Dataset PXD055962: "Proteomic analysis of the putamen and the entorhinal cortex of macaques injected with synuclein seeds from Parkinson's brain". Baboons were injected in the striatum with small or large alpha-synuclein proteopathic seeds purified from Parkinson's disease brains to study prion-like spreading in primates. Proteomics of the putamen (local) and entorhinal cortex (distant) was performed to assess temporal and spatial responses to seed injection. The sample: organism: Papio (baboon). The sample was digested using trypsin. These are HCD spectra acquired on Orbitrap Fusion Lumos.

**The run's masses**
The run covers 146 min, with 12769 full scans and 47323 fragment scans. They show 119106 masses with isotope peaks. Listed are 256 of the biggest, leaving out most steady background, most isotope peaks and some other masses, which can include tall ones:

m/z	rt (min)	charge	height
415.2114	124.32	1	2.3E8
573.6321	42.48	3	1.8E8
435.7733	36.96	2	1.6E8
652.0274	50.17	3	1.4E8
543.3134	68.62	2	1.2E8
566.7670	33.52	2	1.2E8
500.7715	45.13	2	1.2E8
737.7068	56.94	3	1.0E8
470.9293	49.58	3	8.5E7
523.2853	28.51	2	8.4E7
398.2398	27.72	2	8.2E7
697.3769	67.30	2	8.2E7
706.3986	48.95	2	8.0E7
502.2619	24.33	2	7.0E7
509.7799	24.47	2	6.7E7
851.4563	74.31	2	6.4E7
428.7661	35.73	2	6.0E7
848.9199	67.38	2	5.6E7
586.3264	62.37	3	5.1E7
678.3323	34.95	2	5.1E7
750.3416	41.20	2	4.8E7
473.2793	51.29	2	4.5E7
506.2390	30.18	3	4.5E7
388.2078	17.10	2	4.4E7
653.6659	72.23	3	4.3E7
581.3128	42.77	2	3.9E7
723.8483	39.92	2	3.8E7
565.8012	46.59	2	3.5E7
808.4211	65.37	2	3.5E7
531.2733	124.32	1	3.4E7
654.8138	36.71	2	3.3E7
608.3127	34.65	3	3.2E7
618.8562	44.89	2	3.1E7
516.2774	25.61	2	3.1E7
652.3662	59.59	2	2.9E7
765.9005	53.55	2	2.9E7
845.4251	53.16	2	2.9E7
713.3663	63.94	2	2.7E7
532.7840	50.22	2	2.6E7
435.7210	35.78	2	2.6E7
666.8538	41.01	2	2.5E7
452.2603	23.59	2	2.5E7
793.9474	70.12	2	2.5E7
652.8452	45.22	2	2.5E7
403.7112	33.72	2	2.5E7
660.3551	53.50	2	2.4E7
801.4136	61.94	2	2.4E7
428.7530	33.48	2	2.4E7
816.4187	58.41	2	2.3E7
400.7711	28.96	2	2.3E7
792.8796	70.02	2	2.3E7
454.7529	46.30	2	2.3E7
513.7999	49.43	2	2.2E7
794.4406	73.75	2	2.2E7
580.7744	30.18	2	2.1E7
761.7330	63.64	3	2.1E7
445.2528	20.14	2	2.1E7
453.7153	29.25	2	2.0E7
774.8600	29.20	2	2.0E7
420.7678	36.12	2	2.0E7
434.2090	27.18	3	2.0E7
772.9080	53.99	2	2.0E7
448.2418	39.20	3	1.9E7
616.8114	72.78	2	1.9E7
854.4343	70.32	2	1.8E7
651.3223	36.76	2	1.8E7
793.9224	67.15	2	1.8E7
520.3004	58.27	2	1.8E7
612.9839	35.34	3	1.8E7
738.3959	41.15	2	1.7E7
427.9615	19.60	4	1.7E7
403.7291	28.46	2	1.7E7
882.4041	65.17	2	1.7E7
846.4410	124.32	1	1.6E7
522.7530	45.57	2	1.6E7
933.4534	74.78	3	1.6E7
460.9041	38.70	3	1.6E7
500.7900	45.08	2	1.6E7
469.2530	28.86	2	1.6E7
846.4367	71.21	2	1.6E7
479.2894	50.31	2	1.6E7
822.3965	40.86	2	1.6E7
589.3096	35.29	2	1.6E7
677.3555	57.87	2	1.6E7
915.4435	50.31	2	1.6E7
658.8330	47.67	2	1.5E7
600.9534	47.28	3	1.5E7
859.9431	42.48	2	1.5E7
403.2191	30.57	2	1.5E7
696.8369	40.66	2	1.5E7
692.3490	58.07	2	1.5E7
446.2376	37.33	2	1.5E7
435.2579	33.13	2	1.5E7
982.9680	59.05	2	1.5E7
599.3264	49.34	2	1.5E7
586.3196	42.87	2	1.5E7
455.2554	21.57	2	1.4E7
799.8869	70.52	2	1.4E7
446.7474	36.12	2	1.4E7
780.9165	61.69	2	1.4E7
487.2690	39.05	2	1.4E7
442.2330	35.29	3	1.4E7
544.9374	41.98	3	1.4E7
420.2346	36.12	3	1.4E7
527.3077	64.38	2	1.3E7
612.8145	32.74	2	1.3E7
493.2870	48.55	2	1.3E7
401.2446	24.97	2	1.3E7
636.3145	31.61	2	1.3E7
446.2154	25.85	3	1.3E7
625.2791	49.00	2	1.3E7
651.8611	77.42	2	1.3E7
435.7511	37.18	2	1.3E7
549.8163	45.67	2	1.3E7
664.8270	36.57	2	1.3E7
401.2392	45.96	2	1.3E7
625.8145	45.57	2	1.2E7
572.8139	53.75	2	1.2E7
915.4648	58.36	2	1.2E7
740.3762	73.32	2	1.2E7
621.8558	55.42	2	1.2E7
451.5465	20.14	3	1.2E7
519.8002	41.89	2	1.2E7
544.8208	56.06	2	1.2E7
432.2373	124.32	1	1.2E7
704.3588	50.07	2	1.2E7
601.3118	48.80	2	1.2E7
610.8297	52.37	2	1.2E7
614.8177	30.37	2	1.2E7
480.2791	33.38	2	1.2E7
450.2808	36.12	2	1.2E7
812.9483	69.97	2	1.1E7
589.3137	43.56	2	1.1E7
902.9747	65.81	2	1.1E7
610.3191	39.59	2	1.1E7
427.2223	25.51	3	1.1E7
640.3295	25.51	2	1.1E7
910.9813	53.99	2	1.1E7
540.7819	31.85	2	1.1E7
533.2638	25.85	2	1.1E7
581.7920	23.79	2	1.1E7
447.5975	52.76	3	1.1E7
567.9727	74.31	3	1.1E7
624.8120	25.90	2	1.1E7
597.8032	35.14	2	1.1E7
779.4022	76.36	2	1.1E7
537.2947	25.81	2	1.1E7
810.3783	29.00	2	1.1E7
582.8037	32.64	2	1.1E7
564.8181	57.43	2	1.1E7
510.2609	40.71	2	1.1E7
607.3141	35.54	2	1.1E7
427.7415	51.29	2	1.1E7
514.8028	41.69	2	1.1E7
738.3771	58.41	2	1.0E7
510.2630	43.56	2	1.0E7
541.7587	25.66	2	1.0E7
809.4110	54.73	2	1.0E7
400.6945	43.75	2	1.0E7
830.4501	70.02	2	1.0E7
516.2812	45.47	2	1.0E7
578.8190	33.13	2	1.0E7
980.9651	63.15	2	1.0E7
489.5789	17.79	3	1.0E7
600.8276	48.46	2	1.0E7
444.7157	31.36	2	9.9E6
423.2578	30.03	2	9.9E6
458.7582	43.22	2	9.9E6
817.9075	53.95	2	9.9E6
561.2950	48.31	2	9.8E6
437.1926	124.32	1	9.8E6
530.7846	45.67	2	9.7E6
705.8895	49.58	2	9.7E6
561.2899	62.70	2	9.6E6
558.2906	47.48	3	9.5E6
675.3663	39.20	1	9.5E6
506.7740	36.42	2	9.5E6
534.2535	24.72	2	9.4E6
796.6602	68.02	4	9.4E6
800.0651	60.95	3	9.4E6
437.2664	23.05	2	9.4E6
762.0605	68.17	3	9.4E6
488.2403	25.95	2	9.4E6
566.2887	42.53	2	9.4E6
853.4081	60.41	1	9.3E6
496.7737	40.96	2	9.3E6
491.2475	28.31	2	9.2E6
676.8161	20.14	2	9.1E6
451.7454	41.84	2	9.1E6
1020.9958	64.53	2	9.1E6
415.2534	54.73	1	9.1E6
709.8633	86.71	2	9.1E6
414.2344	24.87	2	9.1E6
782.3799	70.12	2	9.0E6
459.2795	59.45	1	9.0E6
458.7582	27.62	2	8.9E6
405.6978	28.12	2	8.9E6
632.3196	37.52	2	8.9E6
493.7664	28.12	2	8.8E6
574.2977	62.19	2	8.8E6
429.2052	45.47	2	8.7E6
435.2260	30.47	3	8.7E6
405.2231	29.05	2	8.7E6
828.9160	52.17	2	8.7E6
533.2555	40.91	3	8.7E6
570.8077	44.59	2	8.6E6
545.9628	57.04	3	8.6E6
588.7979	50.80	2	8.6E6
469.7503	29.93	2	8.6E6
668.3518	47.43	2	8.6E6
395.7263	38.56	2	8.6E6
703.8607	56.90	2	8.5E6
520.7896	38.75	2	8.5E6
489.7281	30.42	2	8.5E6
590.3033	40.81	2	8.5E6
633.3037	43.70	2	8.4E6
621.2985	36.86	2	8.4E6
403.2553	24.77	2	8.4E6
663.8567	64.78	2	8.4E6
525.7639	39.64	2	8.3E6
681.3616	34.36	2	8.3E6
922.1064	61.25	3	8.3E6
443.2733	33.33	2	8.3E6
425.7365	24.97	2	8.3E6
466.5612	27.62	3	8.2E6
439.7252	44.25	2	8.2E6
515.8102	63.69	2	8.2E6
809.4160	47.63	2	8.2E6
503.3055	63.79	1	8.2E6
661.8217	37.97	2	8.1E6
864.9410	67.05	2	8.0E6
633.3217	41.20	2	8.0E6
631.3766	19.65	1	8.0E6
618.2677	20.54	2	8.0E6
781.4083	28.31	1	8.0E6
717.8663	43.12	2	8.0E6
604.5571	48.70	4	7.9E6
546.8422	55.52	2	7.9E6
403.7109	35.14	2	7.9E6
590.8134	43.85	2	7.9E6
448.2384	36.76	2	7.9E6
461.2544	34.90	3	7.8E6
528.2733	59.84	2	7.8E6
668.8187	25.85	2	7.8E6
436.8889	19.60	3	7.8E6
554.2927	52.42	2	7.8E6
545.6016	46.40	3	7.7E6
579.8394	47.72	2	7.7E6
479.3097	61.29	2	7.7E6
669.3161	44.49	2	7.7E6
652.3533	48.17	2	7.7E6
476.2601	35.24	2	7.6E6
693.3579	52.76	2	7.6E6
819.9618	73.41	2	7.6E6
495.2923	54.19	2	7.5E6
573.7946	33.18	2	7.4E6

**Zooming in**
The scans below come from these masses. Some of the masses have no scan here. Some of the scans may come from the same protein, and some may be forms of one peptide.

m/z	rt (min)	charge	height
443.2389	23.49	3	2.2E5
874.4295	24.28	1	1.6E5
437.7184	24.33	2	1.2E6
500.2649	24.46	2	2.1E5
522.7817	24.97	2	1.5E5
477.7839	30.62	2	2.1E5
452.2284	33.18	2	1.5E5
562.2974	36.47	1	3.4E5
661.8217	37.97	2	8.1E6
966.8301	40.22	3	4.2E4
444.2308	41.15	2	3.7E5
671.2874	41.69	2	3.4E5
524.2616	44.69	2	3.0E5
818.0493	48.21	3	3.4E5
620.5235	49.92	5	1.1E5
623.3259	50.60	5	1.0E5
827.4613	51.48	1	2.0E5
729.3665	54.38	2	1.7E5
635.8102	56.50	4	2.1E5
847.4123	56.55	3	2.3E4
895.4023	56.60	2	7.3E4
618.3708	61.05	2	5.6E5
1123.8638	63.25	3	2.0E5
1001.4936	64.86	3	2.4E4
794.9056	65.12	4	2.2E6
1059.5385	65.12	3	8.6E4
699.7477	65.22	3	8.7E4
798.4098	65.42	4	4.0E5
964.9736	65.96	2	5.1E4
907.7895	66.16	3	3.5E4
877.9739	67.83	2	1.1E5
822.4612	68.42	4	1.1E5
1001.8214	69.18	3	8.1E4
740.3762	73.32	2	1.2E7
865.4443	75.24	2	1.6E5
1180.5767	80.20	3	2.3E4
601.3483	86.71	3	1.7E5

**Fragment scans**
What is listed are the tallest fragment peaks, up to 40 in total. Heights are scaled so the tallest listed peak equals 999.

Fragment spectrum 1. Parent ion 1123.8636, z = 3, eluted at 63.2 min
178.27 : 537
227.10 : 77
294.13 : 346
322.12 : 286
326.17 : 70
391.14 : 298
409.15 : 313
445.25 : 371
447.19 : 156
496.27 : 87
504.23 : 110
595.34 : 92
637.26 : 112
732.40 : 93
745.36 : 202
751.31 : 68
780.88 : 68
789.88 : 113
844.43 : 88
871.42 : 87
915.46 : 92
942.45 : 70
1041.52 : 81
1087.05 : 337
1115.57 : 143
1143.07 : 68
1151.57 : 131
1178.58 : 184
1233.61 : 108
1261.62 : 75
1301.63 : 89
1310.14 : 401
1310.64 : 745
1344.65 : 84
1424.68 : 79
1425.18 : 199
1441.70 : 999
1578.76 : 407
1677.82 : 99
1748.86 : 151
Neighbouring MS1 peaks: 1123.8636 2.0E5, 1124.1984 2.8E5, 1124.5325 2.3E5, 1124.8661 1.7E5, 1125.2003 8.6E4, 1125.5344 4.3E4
Interpreted peaks: 1441.70: y16; 1310.64: y27++ 13C; 1578.76: y17; 1310.14: y27++; 445.25: y4; 294.13: a2; 1087.05: y23++; 409.15: b3; 391.14: b3-H2O; 322.12: b2; 745.36: y8; 1425.18: y29++ 13C; 447.19: int PGYE; 1748.86: y19; 1115.57: y12; 1151.57: y24++; 789.88: y17++; 637.26: b5; 504.23: b4-H2O; 1677.82: y18; 595.34: int PEVVAV; 915.46: y10; 1301.63: y27-NH3++; 844.43: y9; 496.27: int PEVVA; 1344.65: y15; 1424.68: y29++; 227.10: int EP; 1261.62: y26++; 326.17: int PEV; 780.88: y17-H2O++; 751.31: b6; 1143.07: y24-NH3++
Interpretation: C(+71.04)FSIDNPGYEPEVVAVHPGGDTVAVGGADGNVR
Conf.: 75%

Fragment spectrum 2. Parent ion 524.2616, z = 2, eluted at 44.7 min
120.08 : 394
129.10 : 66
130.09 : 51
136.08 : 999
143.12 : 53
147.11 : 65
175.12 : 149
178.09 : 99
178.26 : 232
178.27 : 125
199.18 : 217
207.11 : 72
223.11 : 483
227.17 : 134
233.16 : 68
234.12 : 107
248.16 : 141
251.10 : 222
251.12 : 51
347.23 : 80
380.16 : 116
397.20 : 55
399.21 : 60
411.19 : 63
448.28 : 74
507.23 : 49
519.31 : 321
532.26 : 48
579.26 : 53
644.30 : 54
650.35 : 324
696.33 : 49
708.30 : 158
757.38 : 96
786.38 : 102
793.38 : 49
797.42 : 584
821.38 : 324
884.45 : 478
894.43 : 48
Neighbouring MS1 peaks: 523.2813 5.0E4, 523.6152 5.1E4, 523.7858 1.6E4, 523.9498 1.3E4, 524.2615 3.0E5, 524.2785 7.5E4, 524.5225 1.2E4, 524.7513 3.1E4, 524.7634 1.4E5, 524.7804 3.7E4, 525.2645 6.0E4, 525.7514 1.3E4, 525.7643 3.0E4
Interpreted peaks: 136.08: imm Y; 797.42: y7; 223.11: a2; 884.45: y8; 120.08: imm F; 650.35: y6; 519.31: y5; 251.10: b2; 248.16: y2; 380.16: b3-H2O; 347.23: y3; 448.28: y4; 129.10: y1-H2O; 147.11: y1; 399.21: y7++; 130.09: y1-NH3
Interpretation: YSFMATVTK
Conf.: 99%

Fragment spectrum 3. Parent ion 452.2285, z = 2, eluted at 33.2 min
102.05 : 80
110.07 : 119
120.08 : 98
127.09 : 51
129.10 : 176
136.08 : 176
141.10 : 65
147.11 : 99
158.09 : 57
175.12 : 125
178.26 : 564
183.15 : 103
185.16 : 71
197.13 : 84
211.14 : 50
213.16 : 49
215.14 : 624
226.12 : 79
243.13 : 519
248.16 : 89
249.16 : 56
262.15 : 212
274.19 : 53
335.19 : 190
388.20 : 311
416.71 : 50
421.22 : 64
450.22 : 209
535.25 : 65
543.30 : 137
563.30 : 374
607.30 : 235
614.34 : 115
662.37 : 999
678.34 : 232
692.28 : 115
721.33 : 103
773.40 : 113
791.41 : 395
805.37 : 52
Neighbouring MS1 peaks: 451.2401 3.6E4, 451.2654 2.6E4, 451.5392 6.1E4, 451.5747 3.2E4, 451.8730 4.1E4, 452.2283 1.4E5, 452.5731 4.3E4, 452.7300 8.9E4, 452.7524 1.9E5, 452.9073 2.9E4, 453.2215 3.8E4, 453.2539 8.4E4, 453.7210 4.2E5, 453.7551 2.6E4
Interpreted peaks: 388.20: y6++; 607.30: y4; 678.34: y5; 543.30: y4-CH4SO; 175.12: y1; 614.34: y5-CH4SO; 226.12: b3; 421.22: y3; 158.09: y1-NH3; 274.19: y2; 416.71: y7++
Interpretation: AGPAWM(+15.99)VR
Conf.: 99%
Apparently also in the isolation window: LEVLDSTK (2+, m/z 452.75): 147.11: y1; 243.13: b2; 248.16: y2; 335.19: y3; 450.22: y4; 563.30: y5; 662.37: y6; 791.41: y7

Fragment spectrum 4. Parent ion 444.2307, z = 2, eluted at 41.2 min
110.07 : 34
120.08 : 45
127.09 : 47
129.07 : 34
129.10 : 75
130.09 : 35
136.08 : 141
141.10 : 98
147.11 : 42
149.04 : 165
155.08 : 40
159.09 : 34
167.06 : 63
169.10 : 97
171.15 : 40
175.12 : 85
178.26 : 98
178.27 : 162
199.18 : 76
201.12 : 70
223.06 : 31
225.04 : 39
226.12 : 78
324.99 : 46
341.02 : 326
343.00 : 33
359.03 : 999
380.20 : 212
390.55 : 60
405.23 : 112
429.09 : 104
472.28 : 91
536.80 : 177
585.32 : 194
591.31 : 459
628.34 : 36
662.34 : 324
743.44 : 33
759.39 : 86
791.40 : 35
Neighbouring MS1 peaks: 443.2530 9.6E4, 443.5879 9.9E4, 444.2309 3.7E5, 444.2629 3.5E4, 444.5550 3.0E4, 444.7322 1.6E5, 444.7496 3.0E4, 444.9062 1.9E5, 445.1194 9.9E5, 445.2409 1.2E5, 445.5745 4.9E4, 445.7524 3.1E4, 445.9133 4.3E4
Relative to scan 3, the neutral mass is about 16.00 Da lighter. The peaks in common include that scan's b3 and y1. Moved by the same mass, divided by the ion's charge: scan 3's y3 to 405.23, y4 to 591.31, y5 to 662.34, y6++ to 380.20.
Interpreted peaks: 591.31: y4; 662.34: y5; 380.20: y6++; 405.23: y3; 759.39: y6; 175.12: y1; 226.12: b3; 159.09: imm W; 129.07: b2
Interpretation: AGPAWMVR
Conf.: 99%

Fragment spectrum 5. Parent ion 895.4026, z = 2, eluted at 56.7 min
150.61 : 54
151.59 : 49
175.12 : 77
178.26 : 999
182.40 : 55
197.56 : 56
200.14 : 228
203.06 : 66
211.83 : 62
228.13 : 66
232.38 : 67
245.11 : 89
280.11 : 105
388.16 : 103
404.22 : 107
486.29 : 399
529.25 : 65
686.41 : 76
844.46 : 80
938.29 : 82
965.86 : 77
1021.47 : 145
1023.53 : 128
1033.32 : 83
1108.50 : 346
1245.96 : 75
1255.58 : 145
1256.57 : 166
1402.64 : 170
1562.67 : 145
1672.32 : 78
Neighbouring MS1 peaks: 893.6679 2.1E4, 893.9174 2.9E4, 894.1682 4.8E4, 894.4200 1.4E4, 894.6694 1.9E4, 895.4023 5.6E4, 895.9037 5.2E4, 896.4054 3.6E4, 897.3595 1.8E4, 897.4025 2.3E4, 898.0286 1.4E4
Interpreted peaks: 1108.50: y10; 200.14: a2; 1402.64: y12; 1256.57: y11 13C; 1255.58: y11; 1021.47: y9; 1562.67: y13; 404.22: y4; 388.16: b3; 175.12: y1; 228.13: b2
Interpretation: NIC(+57.02)FFSTNC(+57.02)VE(+14.02)GTAR
Conf.: 85%

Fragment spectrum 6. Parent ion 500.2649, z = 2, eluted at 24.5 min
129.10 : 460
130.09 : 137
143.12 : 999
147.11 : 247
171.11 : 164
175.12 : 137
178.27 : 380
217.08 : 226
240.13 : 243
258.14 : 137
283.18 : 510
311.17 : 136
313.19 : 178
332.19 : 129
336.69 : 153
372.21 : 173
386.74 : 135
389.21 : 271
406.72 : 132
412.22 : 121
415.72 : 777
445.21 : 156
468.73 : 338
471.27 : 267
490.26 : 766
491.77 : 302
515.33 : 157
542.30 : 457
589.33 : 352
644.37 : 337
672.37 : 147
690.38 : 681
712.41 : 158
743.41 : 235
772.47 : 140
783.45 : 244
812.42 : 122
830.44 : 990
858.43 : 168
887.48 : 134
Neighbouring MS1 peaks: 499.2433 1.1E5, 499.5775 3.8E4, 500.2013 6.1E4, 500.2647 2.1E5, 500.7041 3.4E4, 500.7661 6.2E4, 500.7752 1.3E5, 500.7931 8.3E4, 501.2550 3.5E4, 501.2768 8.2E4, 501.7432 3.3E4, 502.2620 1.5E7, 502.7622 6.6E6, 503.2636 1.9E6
Interpreted peaks: 542.30: y6; 471.27: y5; 783.45: y9; 217.08: b2; 712.41: y8; 175.12: y1
Interpretation: SEAGLAGAPAR
Conf.: 90%

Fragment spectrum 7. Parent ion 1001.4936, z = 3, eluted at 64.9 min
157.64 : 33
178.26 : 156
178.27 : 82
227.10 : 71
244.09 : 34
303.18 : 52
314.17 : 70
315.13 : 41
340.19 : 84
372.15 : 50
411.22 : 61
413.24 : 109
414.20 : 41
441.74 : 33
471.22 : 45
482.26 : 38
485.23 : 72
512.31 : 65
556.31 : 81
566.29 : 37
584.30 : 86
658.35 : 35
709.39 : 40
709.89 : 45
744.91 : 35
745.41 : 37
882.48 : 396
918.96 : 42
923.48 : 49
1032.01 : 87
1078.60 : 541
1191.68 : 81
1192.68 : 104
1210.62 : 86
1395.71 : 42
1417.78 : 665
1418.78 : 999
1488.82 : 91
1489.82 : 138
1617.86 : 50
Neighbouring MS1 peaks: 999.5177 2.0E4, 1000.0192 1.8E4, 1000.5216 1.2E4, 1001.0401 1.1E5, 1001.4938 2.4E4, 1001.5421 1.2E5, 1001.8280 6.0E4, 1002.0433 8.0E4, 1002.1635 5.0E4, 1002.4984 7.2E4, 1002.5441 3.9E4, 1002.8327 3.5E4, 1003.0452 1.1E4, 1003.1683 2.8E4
Interpreted peaks: 658.35: y6; 244.09: b2
Interpretation: ENGHVTISGSPEELGTPGPSLADVPGLESR
Conf.: 60%

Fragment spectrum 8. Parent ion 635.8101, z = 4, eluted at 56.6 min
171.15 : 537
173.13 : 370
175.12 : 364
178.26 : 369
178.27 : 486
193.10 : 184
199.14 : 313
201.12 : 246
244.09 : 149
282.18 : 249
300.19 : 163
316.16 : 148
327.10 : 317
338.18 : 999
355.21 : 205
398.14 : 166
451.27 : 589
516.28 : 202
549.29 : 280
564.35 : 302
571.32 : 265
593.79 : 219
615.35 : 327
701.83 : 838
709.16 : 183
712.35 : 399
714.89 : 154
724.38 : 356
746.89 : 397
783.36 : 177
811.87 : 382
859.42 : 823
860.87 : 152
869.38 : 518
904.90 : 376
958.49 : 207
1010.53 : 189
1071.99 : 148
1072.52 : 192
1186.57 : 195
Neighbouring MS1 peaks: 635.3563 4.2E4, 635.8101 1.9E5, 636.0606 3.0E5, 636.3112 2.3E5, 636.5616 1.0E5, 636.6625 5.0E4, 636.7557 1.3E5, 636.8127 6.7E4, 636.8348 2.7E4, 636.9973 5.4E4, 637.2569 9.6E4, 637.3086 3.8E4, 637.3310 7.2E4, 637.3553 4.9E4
Interpreted peaks: 338.18: y3-NH3; 701.83: y12++; 859.42: y7; 171.15: a2; 869.38: y15++; 712.35: y6; 811.87: y14++; 904.90: y16++; 615.35: b6-H2O; 199.14: b2; 549.29: y5; 282.18: b3-H2O; 201.12: y2-NH3; 593.79: y10++; 958.49: y8; 355.21: y3; 1186.57: y10; 1072.52: y9; 783.36: y13++; 300.19: b3; 860.87: y15-NH3++; 244.09: int EN
Interpretation: VVTVFSVADGYSENNVFYGHHAK
Conf.: 99%

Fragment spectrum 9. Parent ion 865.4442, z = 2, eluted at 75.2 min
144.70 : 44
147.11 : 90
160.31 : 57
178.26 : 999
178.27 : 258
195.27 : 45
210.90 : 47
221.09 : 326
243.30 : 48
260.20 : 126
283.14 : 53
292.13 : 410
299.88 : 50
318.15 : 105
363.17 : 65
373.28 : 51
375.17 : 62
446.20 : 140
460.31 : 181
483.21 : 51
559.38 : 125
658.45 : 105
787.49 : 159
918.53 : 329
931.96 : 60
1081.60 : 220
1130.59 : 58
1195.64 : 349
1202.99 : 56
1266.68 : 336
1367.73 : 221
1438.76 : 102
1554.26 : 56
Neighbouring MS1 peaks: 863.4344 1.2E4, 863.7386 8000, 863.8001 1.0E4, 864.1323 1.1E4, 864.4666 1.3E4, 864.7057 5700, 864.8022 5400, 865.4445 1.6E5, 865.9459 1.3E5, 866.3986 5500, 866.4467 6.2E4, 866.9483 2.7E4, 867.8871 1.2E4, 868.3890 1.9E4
Interpreted peaks: 292.13: b3; 1195.64: y10; 1266.68: y11; 918.53: y8; 221.09: b2; 1367.73: y12; 1081.60: y9; 460.31: y4; 787.49: y7; 446.20: b5-H2O; 260.20: y2; 559.38: y5; 658.45: y6; 1438.76: y13; 147.11: y1; 363.17: b4; 373.28: y3
Interpretation: YGAATANYMEVVSLLK
Conf.: 99%

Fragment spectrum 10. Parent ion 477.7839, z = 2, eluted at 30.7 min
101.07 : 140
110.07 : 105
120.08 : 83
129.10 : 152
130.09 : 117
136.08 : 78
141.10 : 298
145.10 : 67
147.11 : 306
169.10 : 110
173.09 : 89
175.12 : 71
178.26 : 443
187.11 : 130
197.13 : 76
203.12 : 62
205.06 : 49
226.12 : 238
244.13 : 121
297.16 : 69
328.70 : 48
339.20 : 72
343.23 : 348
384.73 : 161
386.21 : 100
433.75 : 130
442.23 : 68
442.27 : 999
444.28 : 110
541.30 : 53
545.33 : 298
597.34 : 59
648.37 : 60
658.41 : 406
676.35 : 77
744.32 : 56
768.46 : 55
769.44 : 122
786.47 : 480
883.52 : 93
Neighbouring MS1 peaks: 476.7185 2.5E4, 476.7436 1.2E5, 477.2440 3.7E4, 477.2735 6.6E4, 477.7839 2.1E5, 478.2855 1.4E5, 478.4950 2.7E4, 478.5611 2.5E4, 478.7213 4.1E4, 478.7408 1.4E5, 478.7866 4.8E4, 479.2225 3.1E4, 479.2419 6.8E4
Interpreted peaks: 442.27: y8++; 786.47: y7; 658.41: y6; 343.23: y3; 147.11: y1; 141.10: a2; 545.33: y5; 226.12: int PQ; 384.73: y7-H2O++; 129.10: y1-H2O; 101.07: imm Q; 433.75: y8-NH3++; 769.44: y7-NH3; 130.09: y1-NH3; 444.28: y4; 169.10: b2; 883.52: y8; 197.13: int PV; 339.20: int PQI; 297.16: b3; 768.46: y7-H2O; 541.30: int PQITT
Interpretation: APQITTPVK
Conf.: 99%

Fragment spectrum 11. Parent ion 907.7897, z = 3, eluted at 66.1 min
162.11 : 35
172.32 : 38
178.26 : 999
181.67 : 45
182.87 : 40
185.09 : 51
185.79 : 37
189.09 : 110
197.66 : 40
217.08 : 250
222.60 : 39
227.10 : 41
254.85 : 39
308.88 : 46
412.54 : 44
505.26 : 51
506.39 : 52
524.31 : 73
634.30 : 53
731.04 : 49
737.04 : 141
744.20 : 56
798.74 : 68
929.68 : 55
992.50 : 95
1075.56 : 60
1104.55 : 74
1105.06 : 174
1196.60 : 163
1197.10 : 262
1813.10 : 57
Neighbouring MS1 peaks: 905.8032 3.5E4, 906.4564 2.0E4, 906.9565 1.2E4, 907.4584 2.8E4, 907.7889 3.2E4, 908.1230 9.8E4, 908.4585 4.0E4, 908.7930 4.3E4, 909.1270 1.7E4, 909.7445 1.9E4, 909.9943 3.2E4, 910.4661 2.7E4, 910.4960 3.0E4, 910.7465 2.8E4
Interpreted peaks: 1197.10: y22++ 13C; 217.08: b2; 1105.06: y20++ 13C; 1196.60: y22++; 189.09: a2; 1104.55: y20++; 1075.56: y10; 634.30: y6; 505.26: y5
Interpretation: SEIPSPQSQLLEHAETNLLESEAAK
Conf.: 90%

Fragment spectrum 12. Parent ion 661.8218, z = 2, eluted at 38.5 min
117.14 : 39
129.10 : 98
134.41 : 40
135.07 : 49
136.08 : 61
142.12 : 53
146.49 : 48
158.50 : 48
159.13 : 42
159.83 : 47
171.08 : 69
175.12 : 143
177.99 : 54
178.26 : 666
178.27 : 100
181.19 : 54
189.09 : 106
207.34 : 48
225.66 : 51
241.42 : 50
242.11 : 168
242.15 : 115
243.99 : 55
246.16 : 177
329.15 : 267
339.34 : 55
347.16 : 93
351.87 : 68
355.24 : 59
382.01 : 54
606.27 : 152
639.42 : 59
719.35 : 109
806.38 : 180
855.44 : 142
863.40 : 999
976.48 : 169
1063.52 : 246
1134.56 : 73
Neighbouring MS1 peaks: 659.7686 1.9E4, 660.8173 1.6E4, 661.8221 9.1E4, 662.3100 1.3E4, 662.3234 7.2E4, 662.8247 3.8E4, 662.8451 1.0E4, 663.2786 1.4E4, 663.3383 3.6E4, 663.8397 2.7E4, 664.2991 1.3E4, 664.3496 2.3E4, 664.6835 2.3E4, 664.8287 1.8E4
Interpreted peaks: no ion series assigned
Interpretation: no confident match

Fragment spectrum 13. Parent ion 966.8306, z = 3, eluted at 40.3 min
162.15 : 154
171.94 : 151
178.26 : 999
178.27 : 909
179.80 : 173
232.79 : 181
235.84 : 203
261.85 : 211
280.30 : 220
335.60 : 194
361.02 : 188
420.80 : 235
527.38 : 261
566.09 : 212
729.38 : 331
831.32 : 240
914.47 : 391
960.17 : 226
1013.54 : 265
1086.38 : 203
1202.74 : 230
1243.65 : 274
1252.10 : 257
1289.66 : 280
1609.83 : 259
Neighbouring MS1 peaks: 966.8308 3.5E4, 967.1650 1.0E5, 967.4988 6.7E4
Interpreted peaks: 914.47: y9; 729.38: b14++; 1289.66: b12; 1013.54: y10; 1609.83: y16
Interpretation: RAEGLGHEQTPLPAAQTQVQATGPEVGR
Conf.: 60%

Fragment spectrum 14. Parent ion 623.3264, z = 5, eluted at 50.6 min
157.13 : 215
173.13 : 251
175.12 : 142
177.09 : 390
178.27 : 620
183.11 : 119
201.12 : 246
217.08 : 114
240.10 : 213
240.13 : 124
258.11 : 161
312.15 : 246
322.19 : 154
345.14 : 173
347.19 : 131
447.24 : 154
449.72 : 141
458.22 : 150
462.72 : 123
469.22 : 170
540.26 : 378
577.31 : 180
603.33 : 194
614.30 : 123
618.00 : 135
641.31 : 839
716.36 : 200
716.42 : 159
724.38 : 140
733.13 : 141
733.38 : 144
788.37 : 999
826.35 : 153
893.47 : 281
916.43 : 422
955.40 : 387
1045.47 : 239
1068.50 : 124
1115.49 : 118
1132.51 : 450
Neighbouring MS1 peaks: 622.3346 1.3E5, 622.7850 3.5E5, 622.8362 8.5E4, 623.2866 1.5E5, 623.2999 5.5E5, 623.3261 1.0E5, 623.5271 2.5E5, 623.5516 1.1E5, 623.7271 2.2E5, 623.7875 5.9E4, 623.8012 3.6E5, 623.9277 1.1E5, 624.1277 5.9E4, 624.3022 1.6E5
Interpreted peaks: no ion series assigned
Interpretation: no reliable match

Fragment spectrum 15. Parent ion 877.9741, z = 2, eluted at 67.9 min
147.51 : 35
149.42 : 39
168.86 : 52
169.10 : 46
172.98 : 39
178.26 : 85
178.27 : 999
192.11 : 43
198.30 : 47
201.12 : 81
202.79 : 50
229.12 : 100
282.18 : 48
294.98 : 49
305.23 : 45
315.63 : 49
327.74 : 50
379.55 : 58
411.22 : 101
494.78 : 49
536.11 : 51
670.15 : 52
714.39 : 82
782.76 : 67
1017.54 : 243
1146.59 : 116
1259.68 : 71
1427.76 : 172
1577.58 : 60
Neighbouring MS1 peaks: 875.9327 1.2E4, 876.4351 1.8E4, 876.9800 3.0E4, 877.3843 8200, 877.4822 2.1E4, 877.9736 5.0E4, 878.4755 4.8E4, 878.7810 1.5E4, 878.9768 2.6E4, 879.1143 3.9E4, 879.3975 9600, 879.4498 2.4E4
Interpreted peaks: 1017.54: y9; 1427.76: y13; 1146.59: y10; 411.22: int PALE; 229.12: b2; 714.39: y13++; 201.12: a2; 1259.68: y11; 282.18: int PAL
Interpretation: EVVPALEPTETLLSEK
Conf.: 90%

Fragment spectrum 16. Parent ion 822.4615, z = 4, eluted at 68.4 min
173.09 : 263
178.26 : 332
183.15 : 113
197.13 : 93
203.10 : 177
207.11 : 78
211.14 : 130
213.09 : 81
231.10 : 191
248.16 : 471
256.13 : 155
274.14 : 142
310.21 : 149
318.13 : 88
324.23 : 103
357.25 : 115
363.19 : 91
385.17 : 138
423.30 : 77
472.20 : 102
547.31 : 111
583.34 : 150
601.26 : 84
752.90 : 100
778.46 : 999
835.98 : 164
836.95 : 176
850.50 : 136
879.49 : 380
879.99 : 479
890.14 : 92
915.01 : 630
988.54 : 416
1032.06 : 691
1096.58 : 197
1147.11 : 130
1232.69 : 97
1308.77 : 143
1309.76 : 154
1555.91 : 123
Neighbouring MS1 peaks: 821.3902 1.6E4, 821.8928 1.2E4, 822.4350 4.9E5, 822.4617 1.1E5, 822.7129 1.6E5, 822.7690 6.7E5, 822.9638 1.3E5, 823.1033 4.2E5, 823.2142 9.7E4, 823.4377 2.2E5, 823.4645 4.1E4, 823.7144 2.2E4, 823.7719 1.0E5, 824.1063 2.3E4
Interpreted peaks: 836.95: y16++; 583.34: y5; 310.21: b3; 850.50: y8; 357.25: y3; 752.90: y14++; 197.13: b2; 890.14: y25+++; 423.30: b4
Interpretation: VPIIPVPLKDQDSLVPAPAKDQDPAVPEPLK
Conf.: 90%
Apparently also in the isolation window: TATESFASDPILYRPVAVALDTK (3+, m/z 822.43): 173.09: b2; 248.16: y2; 274.14: b3; 363.19: y3; 547.31: y5; 1232.69: y11; 1555.91: y14

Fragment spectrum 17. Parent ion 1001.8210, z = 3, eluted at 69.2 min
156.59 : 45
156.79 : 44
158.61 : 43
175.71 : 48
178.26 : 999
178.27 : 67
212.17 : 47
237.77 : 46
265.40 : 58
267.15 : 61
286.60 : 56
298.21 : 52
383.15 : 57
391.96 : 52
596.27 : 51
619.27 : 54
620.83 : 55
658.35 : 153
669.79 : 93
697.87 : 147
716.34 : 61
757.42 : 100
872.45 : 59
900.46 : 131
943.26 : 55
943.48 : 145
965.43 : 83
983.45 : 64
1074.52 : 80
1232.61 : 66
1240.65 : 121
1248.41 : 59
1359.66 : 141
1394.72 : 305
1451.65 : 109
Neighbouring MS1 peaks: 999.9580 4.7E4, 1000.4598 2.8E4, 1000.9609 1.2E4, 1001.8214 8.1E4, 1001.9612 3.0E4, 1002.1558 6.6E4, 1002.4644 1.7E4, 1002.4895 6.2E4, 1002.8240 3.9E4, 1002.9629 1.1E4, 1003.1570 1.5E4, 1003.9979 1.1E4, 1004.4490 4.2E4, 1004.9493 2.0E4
Interpreted peaks: 1394.72: y14; 658.35: y6; 697.87: y14++; 943.48: y9; 1240.65: y12; 1451.65: b14; 757.42: y7; 669.79: b13++; 965.43: b10-H2O; 1074.52: y22-NH3++; 983.45: b10; 872.45: y8; 620.83: y12++; 596.27: b12-H2O++
Interpretation: EN(+0.98)GHVTISGSPEELGTPGPSLADVPGLESR
Conf.: 75%

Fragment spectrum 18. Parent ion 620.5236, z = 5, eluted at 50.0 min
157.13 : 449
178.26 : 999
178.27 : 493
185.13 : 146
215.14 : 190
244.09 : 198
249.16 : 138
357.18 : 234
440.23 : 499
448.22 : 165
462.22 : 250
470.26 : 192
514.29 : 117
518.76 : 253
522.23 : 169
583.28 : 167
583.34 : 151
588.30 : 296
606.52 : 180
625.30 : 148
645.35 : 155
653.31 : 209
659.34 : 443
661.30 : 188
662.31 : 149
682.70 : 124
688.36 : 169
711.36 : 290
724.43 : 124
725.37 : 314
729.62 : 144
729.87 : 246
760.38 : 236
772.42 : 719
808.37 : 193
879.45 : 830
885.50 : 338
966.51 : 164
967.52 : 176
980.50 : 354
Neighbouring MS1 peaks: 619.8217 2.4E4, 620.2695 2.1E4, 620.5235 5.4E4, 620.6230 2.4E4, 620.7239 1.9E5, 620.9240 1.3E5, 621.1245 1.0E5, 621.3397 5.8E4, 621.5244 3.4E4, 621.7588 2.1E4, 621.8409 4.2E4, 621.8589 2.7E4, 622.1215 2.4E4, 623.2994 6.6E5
Interpreted peaks: 879.45: y8; 440.23: y8++; 157.13: a2; 980.50: y9; 725.37: y6; 711.36: y13++; 518.76: b9++; 462.22: b8++; 760.38: b7; 653.31: b12-H2O++; 215.14: int TL; 661.30: b6; 967.52: y18++; 688.36: y19+++; 583.28: b10++; 645.35: y18+++; 662.31: b12++; 185.13: b2
Interpretation: ALSDHHVYLEGTLLKPNMVTPGHAC(+57.02)PIK
Conf.: 90%

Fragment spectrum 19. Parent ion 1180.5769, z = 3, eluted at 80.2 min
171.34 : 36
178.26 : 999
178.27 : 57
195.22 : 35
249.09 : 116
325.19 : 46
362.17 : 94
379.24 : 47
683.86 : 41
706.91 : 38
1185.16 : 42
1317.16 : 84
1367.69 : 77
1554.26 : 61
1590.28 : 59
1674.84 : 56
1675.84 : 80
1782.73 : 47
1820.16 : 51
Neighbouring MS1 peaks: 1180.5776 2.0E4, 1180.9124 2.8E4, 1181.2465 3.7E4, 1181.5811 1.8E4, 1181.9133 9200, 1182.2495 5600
Interpreted peaks: 249.09: b2; 362.17: b3; 1675.84: y14 13C; 1554.26: y28++; 1674.84: y14
Interpretation: M(+15.99)TIAGTTDTPTDVTPHPIPSEEDINFILNEVR
Conf.: 60%

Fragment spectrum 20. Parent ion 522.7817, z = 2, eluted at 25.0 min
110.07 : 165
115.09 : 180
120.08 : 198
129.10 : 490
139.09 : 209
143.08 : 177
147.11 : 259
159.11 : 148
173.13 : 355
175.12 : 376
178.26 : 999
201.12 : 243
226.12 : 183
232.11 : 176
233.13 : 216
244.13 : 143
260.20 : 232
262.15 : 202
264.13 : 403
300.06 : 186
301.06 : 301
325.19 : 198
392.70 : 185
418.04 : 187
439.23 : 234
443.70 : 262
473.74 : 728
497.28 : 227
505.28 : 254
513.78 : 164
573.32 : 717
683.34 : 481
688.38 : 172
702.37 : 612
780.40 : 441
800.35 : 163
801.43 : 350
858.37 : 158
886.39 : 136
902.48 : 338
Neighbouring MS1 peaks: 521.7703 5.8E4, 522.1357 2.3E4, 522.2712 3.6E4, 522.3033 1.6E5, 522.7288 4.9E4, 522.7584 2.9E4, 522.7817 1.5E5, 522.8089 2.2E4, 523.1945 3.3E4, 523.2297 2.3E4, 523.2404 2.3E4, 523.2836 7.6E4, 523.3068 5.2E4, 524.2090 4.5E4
Interpreted peaks: 573.32: y5; 702.37: y6; 129.10: y1-H2O; 801.43: y7; 902.48: y8; 147.11: y1; 325.19: b4-H2O; 226.12: b3-H2O; 115.09: a2; 143.08: b2; 513.78: precursor-H2O++; 244.13: b3
Interpretation: AATVEPTEVK
Conf.: 99%

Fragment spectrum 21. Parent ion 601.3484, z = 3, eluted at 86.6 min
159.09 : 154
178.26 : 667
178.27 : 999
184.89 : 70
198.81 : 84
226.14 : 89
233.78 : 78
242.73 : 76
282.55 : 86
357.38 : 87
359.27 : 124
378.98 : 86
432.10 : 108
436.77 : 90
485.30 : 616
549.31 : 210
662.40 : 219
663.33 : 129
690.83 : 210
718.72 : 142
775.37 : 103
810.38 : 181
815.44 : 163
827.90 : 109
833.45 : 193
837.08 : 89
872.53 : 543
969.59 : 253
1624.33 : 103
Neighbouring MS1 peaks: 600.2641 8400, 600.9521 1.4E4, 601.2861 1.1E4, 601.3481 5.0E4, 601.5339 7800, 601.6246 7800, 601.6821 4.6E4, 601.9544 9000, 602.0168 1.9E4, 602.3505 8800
Interpreted peaks: 485.30: y8++; 872.53: y7; 969.59: y8; 662.40: y5; 549.31: y4; 833.45: b10; 815.44: b10-H2O; 436.77: y7++
Interpretation: GSGPLGPGPLPPLLFLNR
Conf.: 60%

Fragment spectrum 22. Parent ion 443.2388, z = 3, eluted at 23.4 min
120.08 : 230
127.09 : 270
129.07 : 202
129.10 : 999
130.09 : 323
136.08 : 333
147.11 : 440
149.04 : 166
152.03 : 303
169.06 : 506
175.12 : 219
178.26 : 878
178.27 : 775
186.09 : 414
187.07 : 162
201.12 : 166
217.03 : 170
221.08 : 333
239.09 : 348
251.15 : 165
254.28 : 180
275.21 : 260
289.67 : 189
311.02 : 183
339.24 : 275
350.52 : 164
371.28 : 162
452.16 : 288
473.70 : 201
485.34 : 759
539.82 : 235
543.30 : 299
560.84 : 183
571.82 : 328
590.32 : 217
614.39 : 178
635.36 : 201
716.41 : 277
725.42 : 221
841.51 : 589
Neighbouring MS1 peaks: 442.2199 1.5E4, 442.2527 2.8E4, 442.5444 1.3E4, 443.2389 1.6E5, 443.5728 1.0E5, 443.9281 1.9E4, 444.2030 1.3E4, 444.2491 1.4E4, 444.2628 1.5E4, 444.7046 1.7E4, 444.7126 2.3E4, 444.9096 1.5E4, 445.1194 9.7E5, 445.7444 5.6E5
Interpreted peaks: 129.10: y1-H2O; 485.34: y4; 841.51: y7; 169.06: b2-NH3; 147.11: y1; 186.09: b2; 571.82: y10++; 130.09: y1-NH3; 543.30: y9++; 339.24: int PLK; 275.21: y2; 539.82: y10-CH4SO++; 725.42: y6-NH3; 614.39: y5
Interpretation: GQGPM(+15.99)VQEPLKK
Conf.: 99%

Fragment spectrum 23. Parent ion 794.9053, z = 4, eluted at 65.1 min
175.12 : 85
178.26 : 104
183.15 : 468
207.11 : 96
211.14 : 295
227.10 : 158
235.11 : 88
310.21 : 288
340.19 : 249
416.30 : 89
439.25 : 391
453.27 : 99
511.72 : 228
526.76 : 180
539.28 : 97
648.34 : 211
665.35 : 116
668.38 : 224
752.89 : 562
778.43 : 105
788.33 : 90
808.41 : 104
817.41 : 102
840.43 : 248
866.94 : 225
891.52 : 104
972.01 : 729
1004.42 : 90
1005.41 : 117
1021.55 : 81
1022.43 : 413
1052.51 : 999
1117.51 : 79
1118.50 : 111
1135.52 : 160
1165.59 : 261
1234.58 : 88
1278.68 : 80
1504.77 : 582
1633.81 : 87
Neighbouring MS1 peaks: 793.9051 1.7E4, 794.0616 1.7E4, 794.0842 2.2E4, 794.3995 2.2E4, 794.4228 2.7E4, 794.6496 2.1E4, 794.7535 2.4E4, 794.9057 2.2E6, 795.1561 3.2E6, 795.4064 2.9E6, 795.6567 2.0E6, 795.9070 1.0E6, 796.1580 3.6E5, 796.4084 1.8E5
Interpreted peaks: 1052.51: y9; 972.01: y17++; 1504.77: y13; 752.89: y13++; 183.15: int PI-CO; 1022.43: b9; 439.25: int PIVE; 211.14: int PI; 310.21: int IVP; 1165.59: y10; 340.19: int PEI; 840.43: y7; 866.94: y15++; 668.38: y5; 648.34: y17+++; 526.76: y9++; 1135.52: b10; 227.10: int EP; 1005.41: b9-NH3; 665.35: int PIVEPE; 1118.50: b10-NH3; 808.41: y14-H2O++; 817.41: y14++; 453.27: int PEIL; 207.11: a2; 1004.42: b9-H2O; 416.30: y3; 235.11: b2; 1234.58: b11; 1633.81: y14; 175.12: y1; 1021.55: y18++; 1278.68: y11; 1117.51: b10-H2O
Interpretation: YASIC(+57.02)QQNGIVPIVEPEILPDGDHDLKR
Conf.: 99%

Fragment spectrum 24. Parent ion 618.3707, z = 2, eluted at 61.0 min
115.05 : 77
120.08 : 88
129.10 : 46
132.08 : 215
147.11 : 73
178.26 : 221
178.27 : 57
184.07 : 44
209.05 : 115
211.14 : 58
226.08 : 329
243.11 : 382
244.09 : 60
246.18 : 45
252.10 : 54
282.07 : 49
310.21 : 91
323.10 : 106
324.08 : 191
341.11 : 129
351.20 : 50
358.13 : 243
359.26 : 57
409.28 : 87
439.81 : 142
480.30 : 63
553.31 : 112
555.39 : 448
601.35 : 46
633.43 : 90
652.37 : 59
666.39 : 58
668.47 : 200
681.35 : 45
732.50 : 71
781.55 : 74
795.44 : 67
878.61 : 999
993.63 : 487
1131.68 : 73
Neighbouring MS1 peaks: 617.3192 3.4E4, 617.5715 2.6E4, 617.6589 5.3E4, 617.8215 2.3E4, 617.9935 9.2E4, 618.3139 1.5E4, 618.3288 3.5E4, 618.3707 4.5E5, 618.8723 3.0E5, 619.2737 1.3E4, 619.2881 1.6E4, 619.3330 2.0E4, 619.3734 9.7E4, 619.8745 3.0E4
Interpreted peaks: 878.61: y8; 993.63: y9; 555.39: y5; 243.11: b2; 226.08: b2-NH3; 358.13: b3; 668.47: y6; 439.81: y8++; 341.11: b3-NH3; 310.21: int LPV; 633.43: int PILPVL; 409.28: int PVLV; 781.55: y7; 147.11: y1; 244.09: int QD; 211.14: int PI; 359.26: y3; 129.10: y1-H2O; 246.18: y2; 681.35: b6
Interpretation: NQDPILPVLVK
Conf.: 99%
Apparently also in the isolation window: VRPAELEQFESTIGFK (3+, m/z 617.66): 351.20: y3; 553.31: b5; 652.37: y6; 666.39: b6; 795.44: b7

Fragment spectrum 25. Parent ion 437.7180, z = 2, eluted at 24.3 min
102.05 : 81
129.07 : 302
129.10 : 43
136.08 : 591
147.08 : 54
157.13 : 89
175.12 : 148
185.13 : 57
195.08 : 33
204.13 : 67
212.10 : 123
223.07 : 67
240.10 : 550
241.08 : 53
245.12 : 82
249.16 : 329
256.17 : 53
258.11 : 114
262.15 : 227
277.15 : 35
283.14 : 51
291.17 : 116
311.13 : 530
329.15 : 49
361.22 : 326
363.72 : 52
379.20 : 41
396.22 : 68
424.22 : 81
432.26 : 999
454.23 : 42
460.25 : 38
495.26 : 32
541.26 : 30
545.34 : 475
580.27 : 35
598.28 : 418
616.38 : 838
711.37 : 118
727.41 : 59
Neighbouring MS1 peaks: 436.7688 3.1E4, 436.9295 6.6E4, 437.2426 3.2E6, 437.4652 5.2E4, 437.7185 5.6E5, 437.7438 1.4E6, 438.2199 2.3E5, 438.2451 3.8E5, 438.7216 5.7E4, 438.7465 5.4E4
Interpreted peaks: 136.08: imm Y; 598.28: y6; 249.16: a2; 711.37: y7; 291.17: y3; 204.13: y2; 129.10: y1-H2O; 454.23: y4; 580.27: y6-H2O; 277.15: b2; 541.26: y5
Interpretation: YLGSYSGK
Conf.: 99%
Apparently also in the isolation window: EQALAVSR (2+, m/z 437.24): 175.12: y1; 258.11: b2; 262.15: y2; 329.15: b3; 361.22: y3; 432.26: y4; 545.34: y5; 616.38: y6

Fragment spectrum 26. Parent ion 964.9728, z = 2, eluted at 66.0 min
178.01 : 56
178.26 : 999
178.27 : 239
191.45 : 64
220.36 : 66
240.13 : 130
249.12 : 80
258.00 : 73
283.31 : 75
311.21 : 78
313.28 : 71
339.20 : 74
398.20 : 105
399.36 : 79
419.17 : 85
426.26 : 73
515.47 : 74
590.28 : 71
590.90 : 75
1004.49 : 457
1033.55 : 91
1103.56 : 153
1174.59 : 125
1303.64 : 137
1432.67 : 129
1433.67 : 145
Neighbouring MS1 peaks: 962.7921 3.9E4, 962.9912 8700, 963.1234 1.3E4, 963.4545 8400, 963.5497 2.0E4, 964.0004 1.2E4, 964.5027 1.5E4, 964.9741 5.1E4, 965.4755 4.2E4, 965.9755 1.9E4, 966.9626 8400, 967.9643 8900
Interpreted peaks: 1004.49: y8; 1103.56: y9; 1433.67: y12 13C; 1303.64: y11; 240.13: int PAA; 1432.67: y12; 1174.59: y10; 398.20: b5; 339.20: int PAAV
Interpretation: ASPAAVEEAVPE(+14.02)WASC(+57.02)LK
Conf.: 35%

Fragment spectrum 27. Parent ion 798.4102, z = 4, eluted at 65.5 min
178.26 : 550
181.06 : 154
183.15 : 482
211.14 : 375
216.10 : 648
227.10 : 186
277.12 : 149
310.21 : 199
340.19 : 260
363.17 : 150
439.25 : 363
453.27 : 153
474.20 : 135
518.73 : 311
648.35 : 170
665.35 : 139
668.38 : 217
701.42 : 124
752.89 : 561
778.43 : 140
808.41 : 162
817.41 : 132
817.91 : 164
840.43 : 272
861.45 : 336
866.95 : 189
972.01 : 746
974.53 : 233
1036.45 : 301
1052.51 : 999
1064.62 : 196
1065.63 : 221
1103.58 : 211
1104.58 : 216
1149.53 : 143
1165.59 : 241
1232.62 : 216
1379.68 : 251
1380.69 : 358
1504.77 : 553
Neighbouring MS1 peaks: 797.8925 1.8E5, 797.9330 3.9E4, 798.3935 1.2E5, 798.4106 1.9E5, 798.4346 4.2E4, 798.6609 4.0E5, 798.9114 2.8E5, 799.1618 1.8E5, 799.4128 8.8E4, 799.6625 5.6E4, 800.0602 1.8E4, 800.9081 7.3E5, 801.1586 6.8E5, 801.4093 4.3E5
Interpreted peaks: 1052.51: y9; 972.01: y17++; 752.89: y13++; 1504.77: y13; 183.15: int PI-CO; 211.14: int PI; 439.25: int PIVE; 861.45: y23+++; 1036.45: b9; 840.43: y7; 340.19: int PEI; 1165.59: y10; 668.38: y5; 310.21: int IVP; 866.95: y15++; 227.10: int EP; 648.35: y17+++; 817.91: y14++ 13C; 808.41: y14-H2O++; 453.27: int PEIL; 1149.53: b10; 665.35: int PIVEPE; 817.41: y14++
Interpretation: YASIC(+71.04)QQNGIVPIVEPEILPDGDHDLKR
Conf.: 35%

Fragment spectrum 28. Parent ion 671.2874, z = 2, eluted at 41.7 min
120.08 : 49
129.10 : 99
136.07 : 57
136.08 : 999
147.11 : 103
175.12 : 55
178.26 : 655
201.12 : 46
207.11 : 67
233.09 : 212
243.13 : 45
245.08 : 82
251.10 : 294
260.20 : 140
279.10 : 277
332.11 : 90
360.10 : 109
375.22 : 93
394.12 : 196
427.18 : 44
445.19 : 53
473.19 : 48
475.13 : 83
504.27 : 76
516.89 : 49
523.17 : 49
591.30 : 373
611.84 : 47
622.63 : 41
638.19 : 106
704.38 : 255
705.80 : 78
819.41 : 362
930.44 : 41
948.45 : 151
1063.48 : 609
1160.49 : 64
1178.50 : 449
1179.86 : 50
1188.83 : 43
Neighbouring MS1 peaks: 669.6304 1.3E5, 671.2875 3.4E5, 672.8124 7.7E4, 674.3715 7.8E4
Interpreted peaks: 136.08: imm Y; 1063.48: y9; 1178.50: y10; 591.30: y5; 819.41: y7; 251.10: a2; 279.10: b2; 704.38: y6; 394.12: b3; 948.45: y8; 260.20: y2; 360.10: int DDE; 638.19: b5; 147.11: y1; 129.10: y1-H2O; 375.22: y3; 332.11: int SED; 475.13: int DDED; 245.08: int DE; 504.27: y4; 1160.49: y10-H2O; 445.19: int EDIS; 523.17: b4; 473.19: int DEDI; 201.12: int IS; 930.44: y8-H2O
Interpretation: YDDEDISEDIK
Conf.: 99%

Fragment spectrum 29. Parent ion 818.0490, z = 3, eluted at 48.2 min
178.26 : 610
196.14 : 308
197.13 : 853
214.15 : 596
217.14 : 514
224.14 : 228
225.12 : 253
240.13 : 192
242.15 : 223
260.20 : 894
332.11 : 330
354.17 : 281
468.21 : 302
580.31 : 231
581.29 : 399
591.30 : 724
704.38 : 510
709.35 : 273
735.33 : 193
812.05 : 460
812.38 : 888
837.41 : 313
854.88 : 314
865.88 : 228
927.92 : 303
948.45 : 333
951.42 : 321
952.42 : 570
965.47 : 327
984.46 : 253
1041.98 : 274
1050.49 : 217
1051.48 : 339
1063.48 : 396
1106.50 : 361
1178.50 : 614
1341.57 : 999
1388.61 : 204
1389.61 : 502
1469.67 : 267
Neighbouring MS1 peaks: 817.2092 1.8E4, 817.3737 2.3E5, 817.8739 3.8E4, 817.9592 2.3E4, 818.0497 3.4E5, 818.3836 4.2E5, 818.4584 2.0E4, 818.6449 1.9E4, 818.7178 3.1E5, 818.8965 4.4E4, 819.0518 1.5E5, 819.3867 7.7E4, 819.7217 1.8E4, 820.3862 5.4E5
Against scan 28, the neutral mass is about 1110.56 Da heavier. Shared peaks include that scan's y2, y5, y6, y8, y9 and y10.
Interpreted peaks: 1341.57: y11; 260.20: y2; 812.38: precursor-NH3+++; 591.30: y5; 1178.50: y10; 214.15: a2; 704.38: y6; 812.05: precursor-H2O+++; 581.29: b5-NH3; 1063.48: y9; 948.45: y8; 332.11: int SED; 965.47: b8-H2O; 854.88: y14-NH3++; 837.41: b7-H2O; 927.92: y15++; 468.21: b4-NH3; 354.17: b3-NH3; 709.35: b6-H2O; 1469.67: y12; 984.46: y16++; 225.12: b2-NH3; 580.31: b5-H2O; 865.88: b14-H2O++; 224.14: b2-H2O; 242.15: b2; 735.33: y12++
Interpretation: QLENLEQQKYDDEDISEDIK
Conf.: 99%

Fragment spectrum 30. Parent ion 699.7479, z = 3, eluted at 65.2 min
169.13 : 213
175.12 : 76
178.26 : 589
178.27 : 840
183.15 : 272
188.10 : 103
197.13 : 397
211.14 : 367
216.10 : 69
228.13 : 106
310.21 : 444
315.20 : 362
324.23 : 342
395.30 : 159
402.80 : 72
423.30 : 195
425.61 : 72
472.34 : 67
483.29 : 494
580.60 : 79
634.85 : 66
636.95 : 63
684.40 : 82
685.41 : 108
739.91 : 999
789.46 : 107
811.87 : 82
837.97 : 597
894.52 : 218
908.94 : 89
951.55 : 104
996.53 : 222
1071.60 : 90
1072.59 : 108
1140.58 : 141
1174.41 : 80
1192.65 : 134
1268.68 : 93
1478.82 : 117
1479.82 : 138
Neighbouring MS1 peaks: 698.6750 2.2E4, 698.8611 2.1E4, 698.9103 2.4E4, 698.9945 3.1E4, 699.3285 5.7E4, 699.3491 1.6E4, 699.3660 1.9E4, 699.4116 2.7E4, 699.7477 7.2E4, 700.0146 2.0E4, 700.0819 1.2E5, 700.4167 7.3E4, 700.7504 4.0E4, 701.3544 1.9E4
Relative to scan 16, the neutral mass is about 1189.60 Da lighter. Shared peaks include that scan's b2, b3 and b4.
Interpreted peaks: 739.91: y14++; 837.97: y16++; 483.29: y5; 310.21: b3; 197.13: b2; 211.14: int PI; 315.20: y3; 324.23: int PII; 183.15: int PI-CO; 894.52: y17++; 169.13: a2; 423.30: b4; 395.30: a4; 1479.82: y14 13C; 1478.82: y14; 1268.68: y12; 634.85: y12++
Interpretation: VPIIPVPLKDQDSLVPAPAK
Conf.: 90%

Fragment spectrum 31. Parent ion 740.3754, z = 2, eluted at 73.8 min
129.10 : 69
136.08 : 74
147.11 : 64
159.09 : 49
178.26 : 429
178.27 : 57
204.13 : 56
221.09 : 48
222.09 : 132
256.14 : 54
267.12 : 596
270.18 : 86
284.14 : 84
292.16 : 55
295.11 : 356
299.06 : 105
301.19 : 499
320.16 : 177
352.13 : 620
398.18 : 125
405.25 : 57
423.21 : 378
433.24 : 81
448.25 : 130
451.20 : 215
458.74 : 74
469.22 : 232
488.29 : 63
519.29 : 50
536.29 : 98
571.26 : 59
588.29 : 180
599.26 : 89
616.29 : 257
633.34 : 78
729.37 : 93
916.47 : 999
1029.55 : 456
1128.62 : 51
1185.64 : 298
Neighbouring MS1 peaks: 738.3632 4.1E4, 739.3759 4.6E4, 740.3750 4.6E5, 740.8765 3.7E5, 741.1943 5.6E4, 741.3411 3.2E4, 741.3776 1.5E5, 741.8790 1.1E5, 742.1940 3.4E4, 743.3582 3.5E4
Interpreted peaks: 916.47: y8; 352.13: b3; 267.12: a2; 301.19: y3; 1029.55: y9; 423.21: a4; 295.11: b2; 1185.64: y11; 616.29: int PWNAF; 469.22: int PWNA; 451.20: b4; 320.16: int YGV; 448.25: y4; 398.18: int PWN; 270.18: int GVL; 284.14: int PW; 433.24: int YGVL; 633.34: y6; 136.08: imm Y; 458.74: y8++; 129.10: y1-H2O; 147.11: y1; 204.13: y2; 256.14: int PW-CO; 1128.62: y10; 519.29: y5; 159.09: imm W; 221.09: int YG
Interpretation: MYGVLPWNAFPGK
Conf.: 99%

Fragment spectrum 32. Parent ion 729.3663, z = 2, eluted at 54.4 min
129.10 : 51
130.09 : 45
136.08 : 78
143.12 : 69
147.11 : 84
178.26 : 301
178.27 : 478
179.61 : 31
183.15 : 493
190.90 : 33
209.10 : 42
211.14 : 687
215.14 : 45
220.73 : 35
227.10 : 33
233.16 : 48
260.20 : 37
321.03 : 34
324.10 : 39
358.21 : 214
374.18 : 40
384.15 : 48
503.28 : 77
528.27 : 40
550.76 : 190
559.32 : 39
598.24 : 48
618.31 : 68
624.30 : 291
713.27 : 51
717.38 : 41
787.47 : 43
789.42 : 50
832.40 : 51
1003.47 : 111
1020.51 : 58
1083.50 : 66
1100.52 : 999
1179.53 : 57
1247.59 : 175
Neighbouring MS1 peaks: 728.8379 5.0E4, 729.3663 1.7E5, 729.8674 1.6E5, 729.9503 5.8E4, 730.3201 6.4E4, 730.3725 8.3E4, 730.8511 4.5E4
Interpreted peaks: 1100.52: y10; 211.14: b2; 183.15: a2; 624.30: y11++; 358.21: b3; 550.76: y10++; 1247.59: y11; 1003.47: y9; 147.11: y1; 503.28: y4; 618.31: y5; 129.10: y1-H2O; 832.40: y7; 598.24: int PGNDVD; 384.15: int PGND; 130.09: y1-NH3; 717.38: y6; 260.20: y2
Interpretation: PLFPGNDVDDQLK
Conf.: 99%

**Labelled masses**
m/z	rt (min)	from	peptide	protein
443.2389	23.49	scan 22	GQGPM(+15.99)VQEPLKK	MAP6
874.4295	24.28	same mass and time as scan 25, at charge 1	YLGSYSGK	IGSF8
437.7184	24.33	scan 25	YLGSYSGK	IGSF8
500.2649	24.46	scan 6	SEAGLAGAPAR	AP3S1
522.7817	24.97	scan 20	AATVEPTEVK	BCL2L13
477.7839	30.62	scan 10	APQITTPVK	RTN1
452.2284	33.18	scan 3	AGPAWM(+15.99)VR	MAP6
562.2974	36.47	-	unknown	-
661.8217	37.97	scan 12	unknown	-
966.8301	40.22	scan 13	RAEGLGHEQTPLPAAQTQVQATGPEVGR (uncertain)	MAP6, if the peptide is right
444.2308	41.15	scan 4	AGPAWMVR	MAP6
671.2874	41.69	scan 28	YDDEDISEDIK	ATP6V1H
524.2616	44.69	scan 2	YSFMATVTK	AHCYL1
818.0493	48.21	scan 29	QLENLEQQKYDDEDISEDIK	ATP6V1H
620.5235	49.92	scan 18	ALSDHHVYLEGTLLKPNMVTPGHAC(+57.02)PIK	ALDOC
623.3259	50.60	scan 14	unknown	-
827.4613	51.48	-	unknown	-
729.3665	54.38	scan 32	PLFPGNDVDDQLK	CDK5
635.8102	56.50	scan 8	VVTVFSVADGYSENNVFYGHHAK	WDR1
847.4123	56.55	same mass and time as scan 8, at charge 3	VVTVFSVADGYSENNVFYGHHAK	WDR1
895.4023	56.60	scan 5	NIC(+57.02)FFSTNC(+57.02)VE(+14.02)GTAR	a variant or close relative of ATP1A3
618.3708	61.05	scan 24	NQDPILPVLVK	MAP6
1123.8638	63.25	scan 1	C(+71.04)FSIDNPGYEPEVVAVHPGGDTVAVGGADGNVR (uncertain)	WDR1, if the peptide is right
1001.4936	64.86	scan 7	ENGHVTISGSPEELGTPGPSLADVPGLESR (uncertain)	RTN1, if the peptide is right
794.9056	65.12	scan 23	YASIC(+57.02)QQNGIVPIVEPEILPDGDHDLKR	ALDOC
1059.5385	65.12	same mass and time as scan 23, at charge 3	YASIC(+57.02)QQNGIVPIVEPEILPDGDHDLKR	ALDOC
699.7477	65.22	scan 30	VPIIPVPLKDQDSLVPAPAK	MAP6
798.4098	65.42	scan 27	YASIC(+71.04)QQNGIVPIVEPEILPDGDHDLKR (only a guess)	ALDOC, if the peptide is right
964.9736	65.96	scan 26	ASPAAVEEAVPE(+14.02)WASC(+57.02)LK (only a guess)	SYNPO, if the peptide is right
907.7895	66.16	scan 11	SEIPSPQSQLLEHAETNLLESEAAK	PPP1R9A
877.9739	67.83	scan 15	EVVPALEPTETLLSEK	BCL2L13
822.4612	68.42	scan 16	VPIIPVPLKDQDSLVPAPAKDQDPAVPEPLK	MAP6
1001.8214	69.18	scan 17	EN(+0.98)GHVTISGSPEELGTPGPSLADVPGLESR (uncertain)	RTN1, if the peptide is right
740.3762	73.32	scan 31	MYGVLPWNAFPGK	PLP1
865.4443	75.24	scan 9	YGAATANYMEVVSLLK	GPD2
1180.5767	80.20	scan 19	M(+15.99)TIAGTTDTPTDVTPHPIPSEEDINFILNEVR (uncertain)	GPD2, if the peptide is right
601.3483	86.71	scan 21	GSGPLGPGPLPPLLFLNR (uncertain)	RTN1, if the peptide is right

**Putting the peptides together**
- Scans 3, 4, 16, 22, 24 and 30: 5 peptides of Microtubule associated protein 6 (MAP6, A0A8I5NZJ8, Papio anubis). These scans cover residues 243-250, 474-485, 694-704 and 729-759 of its 792 residues. Scan 13 may belong here too.
- Scans 15 and 20: 2 peptides of BCL2 like 13 (BCL2L13, A0A096NVY6, Papio anubis). These scans cover residues 387-412 of its 485 residues.
- Scans 18 and 23: 2 peptides of Fructose-bisphosphate aldolase (ALDOC, A0A096P398, Papio anubis). These scans cover residues 174-201 and 216-243 of its 364 residues. Scan 27 may belong here too.
- Scans 28 and 29: 2 peptides of V-type proton ATPase subunit H (ATP6V1H, A0A096NBF5, Papio anubis). These scans cover residues 317-336 of its 483 residues.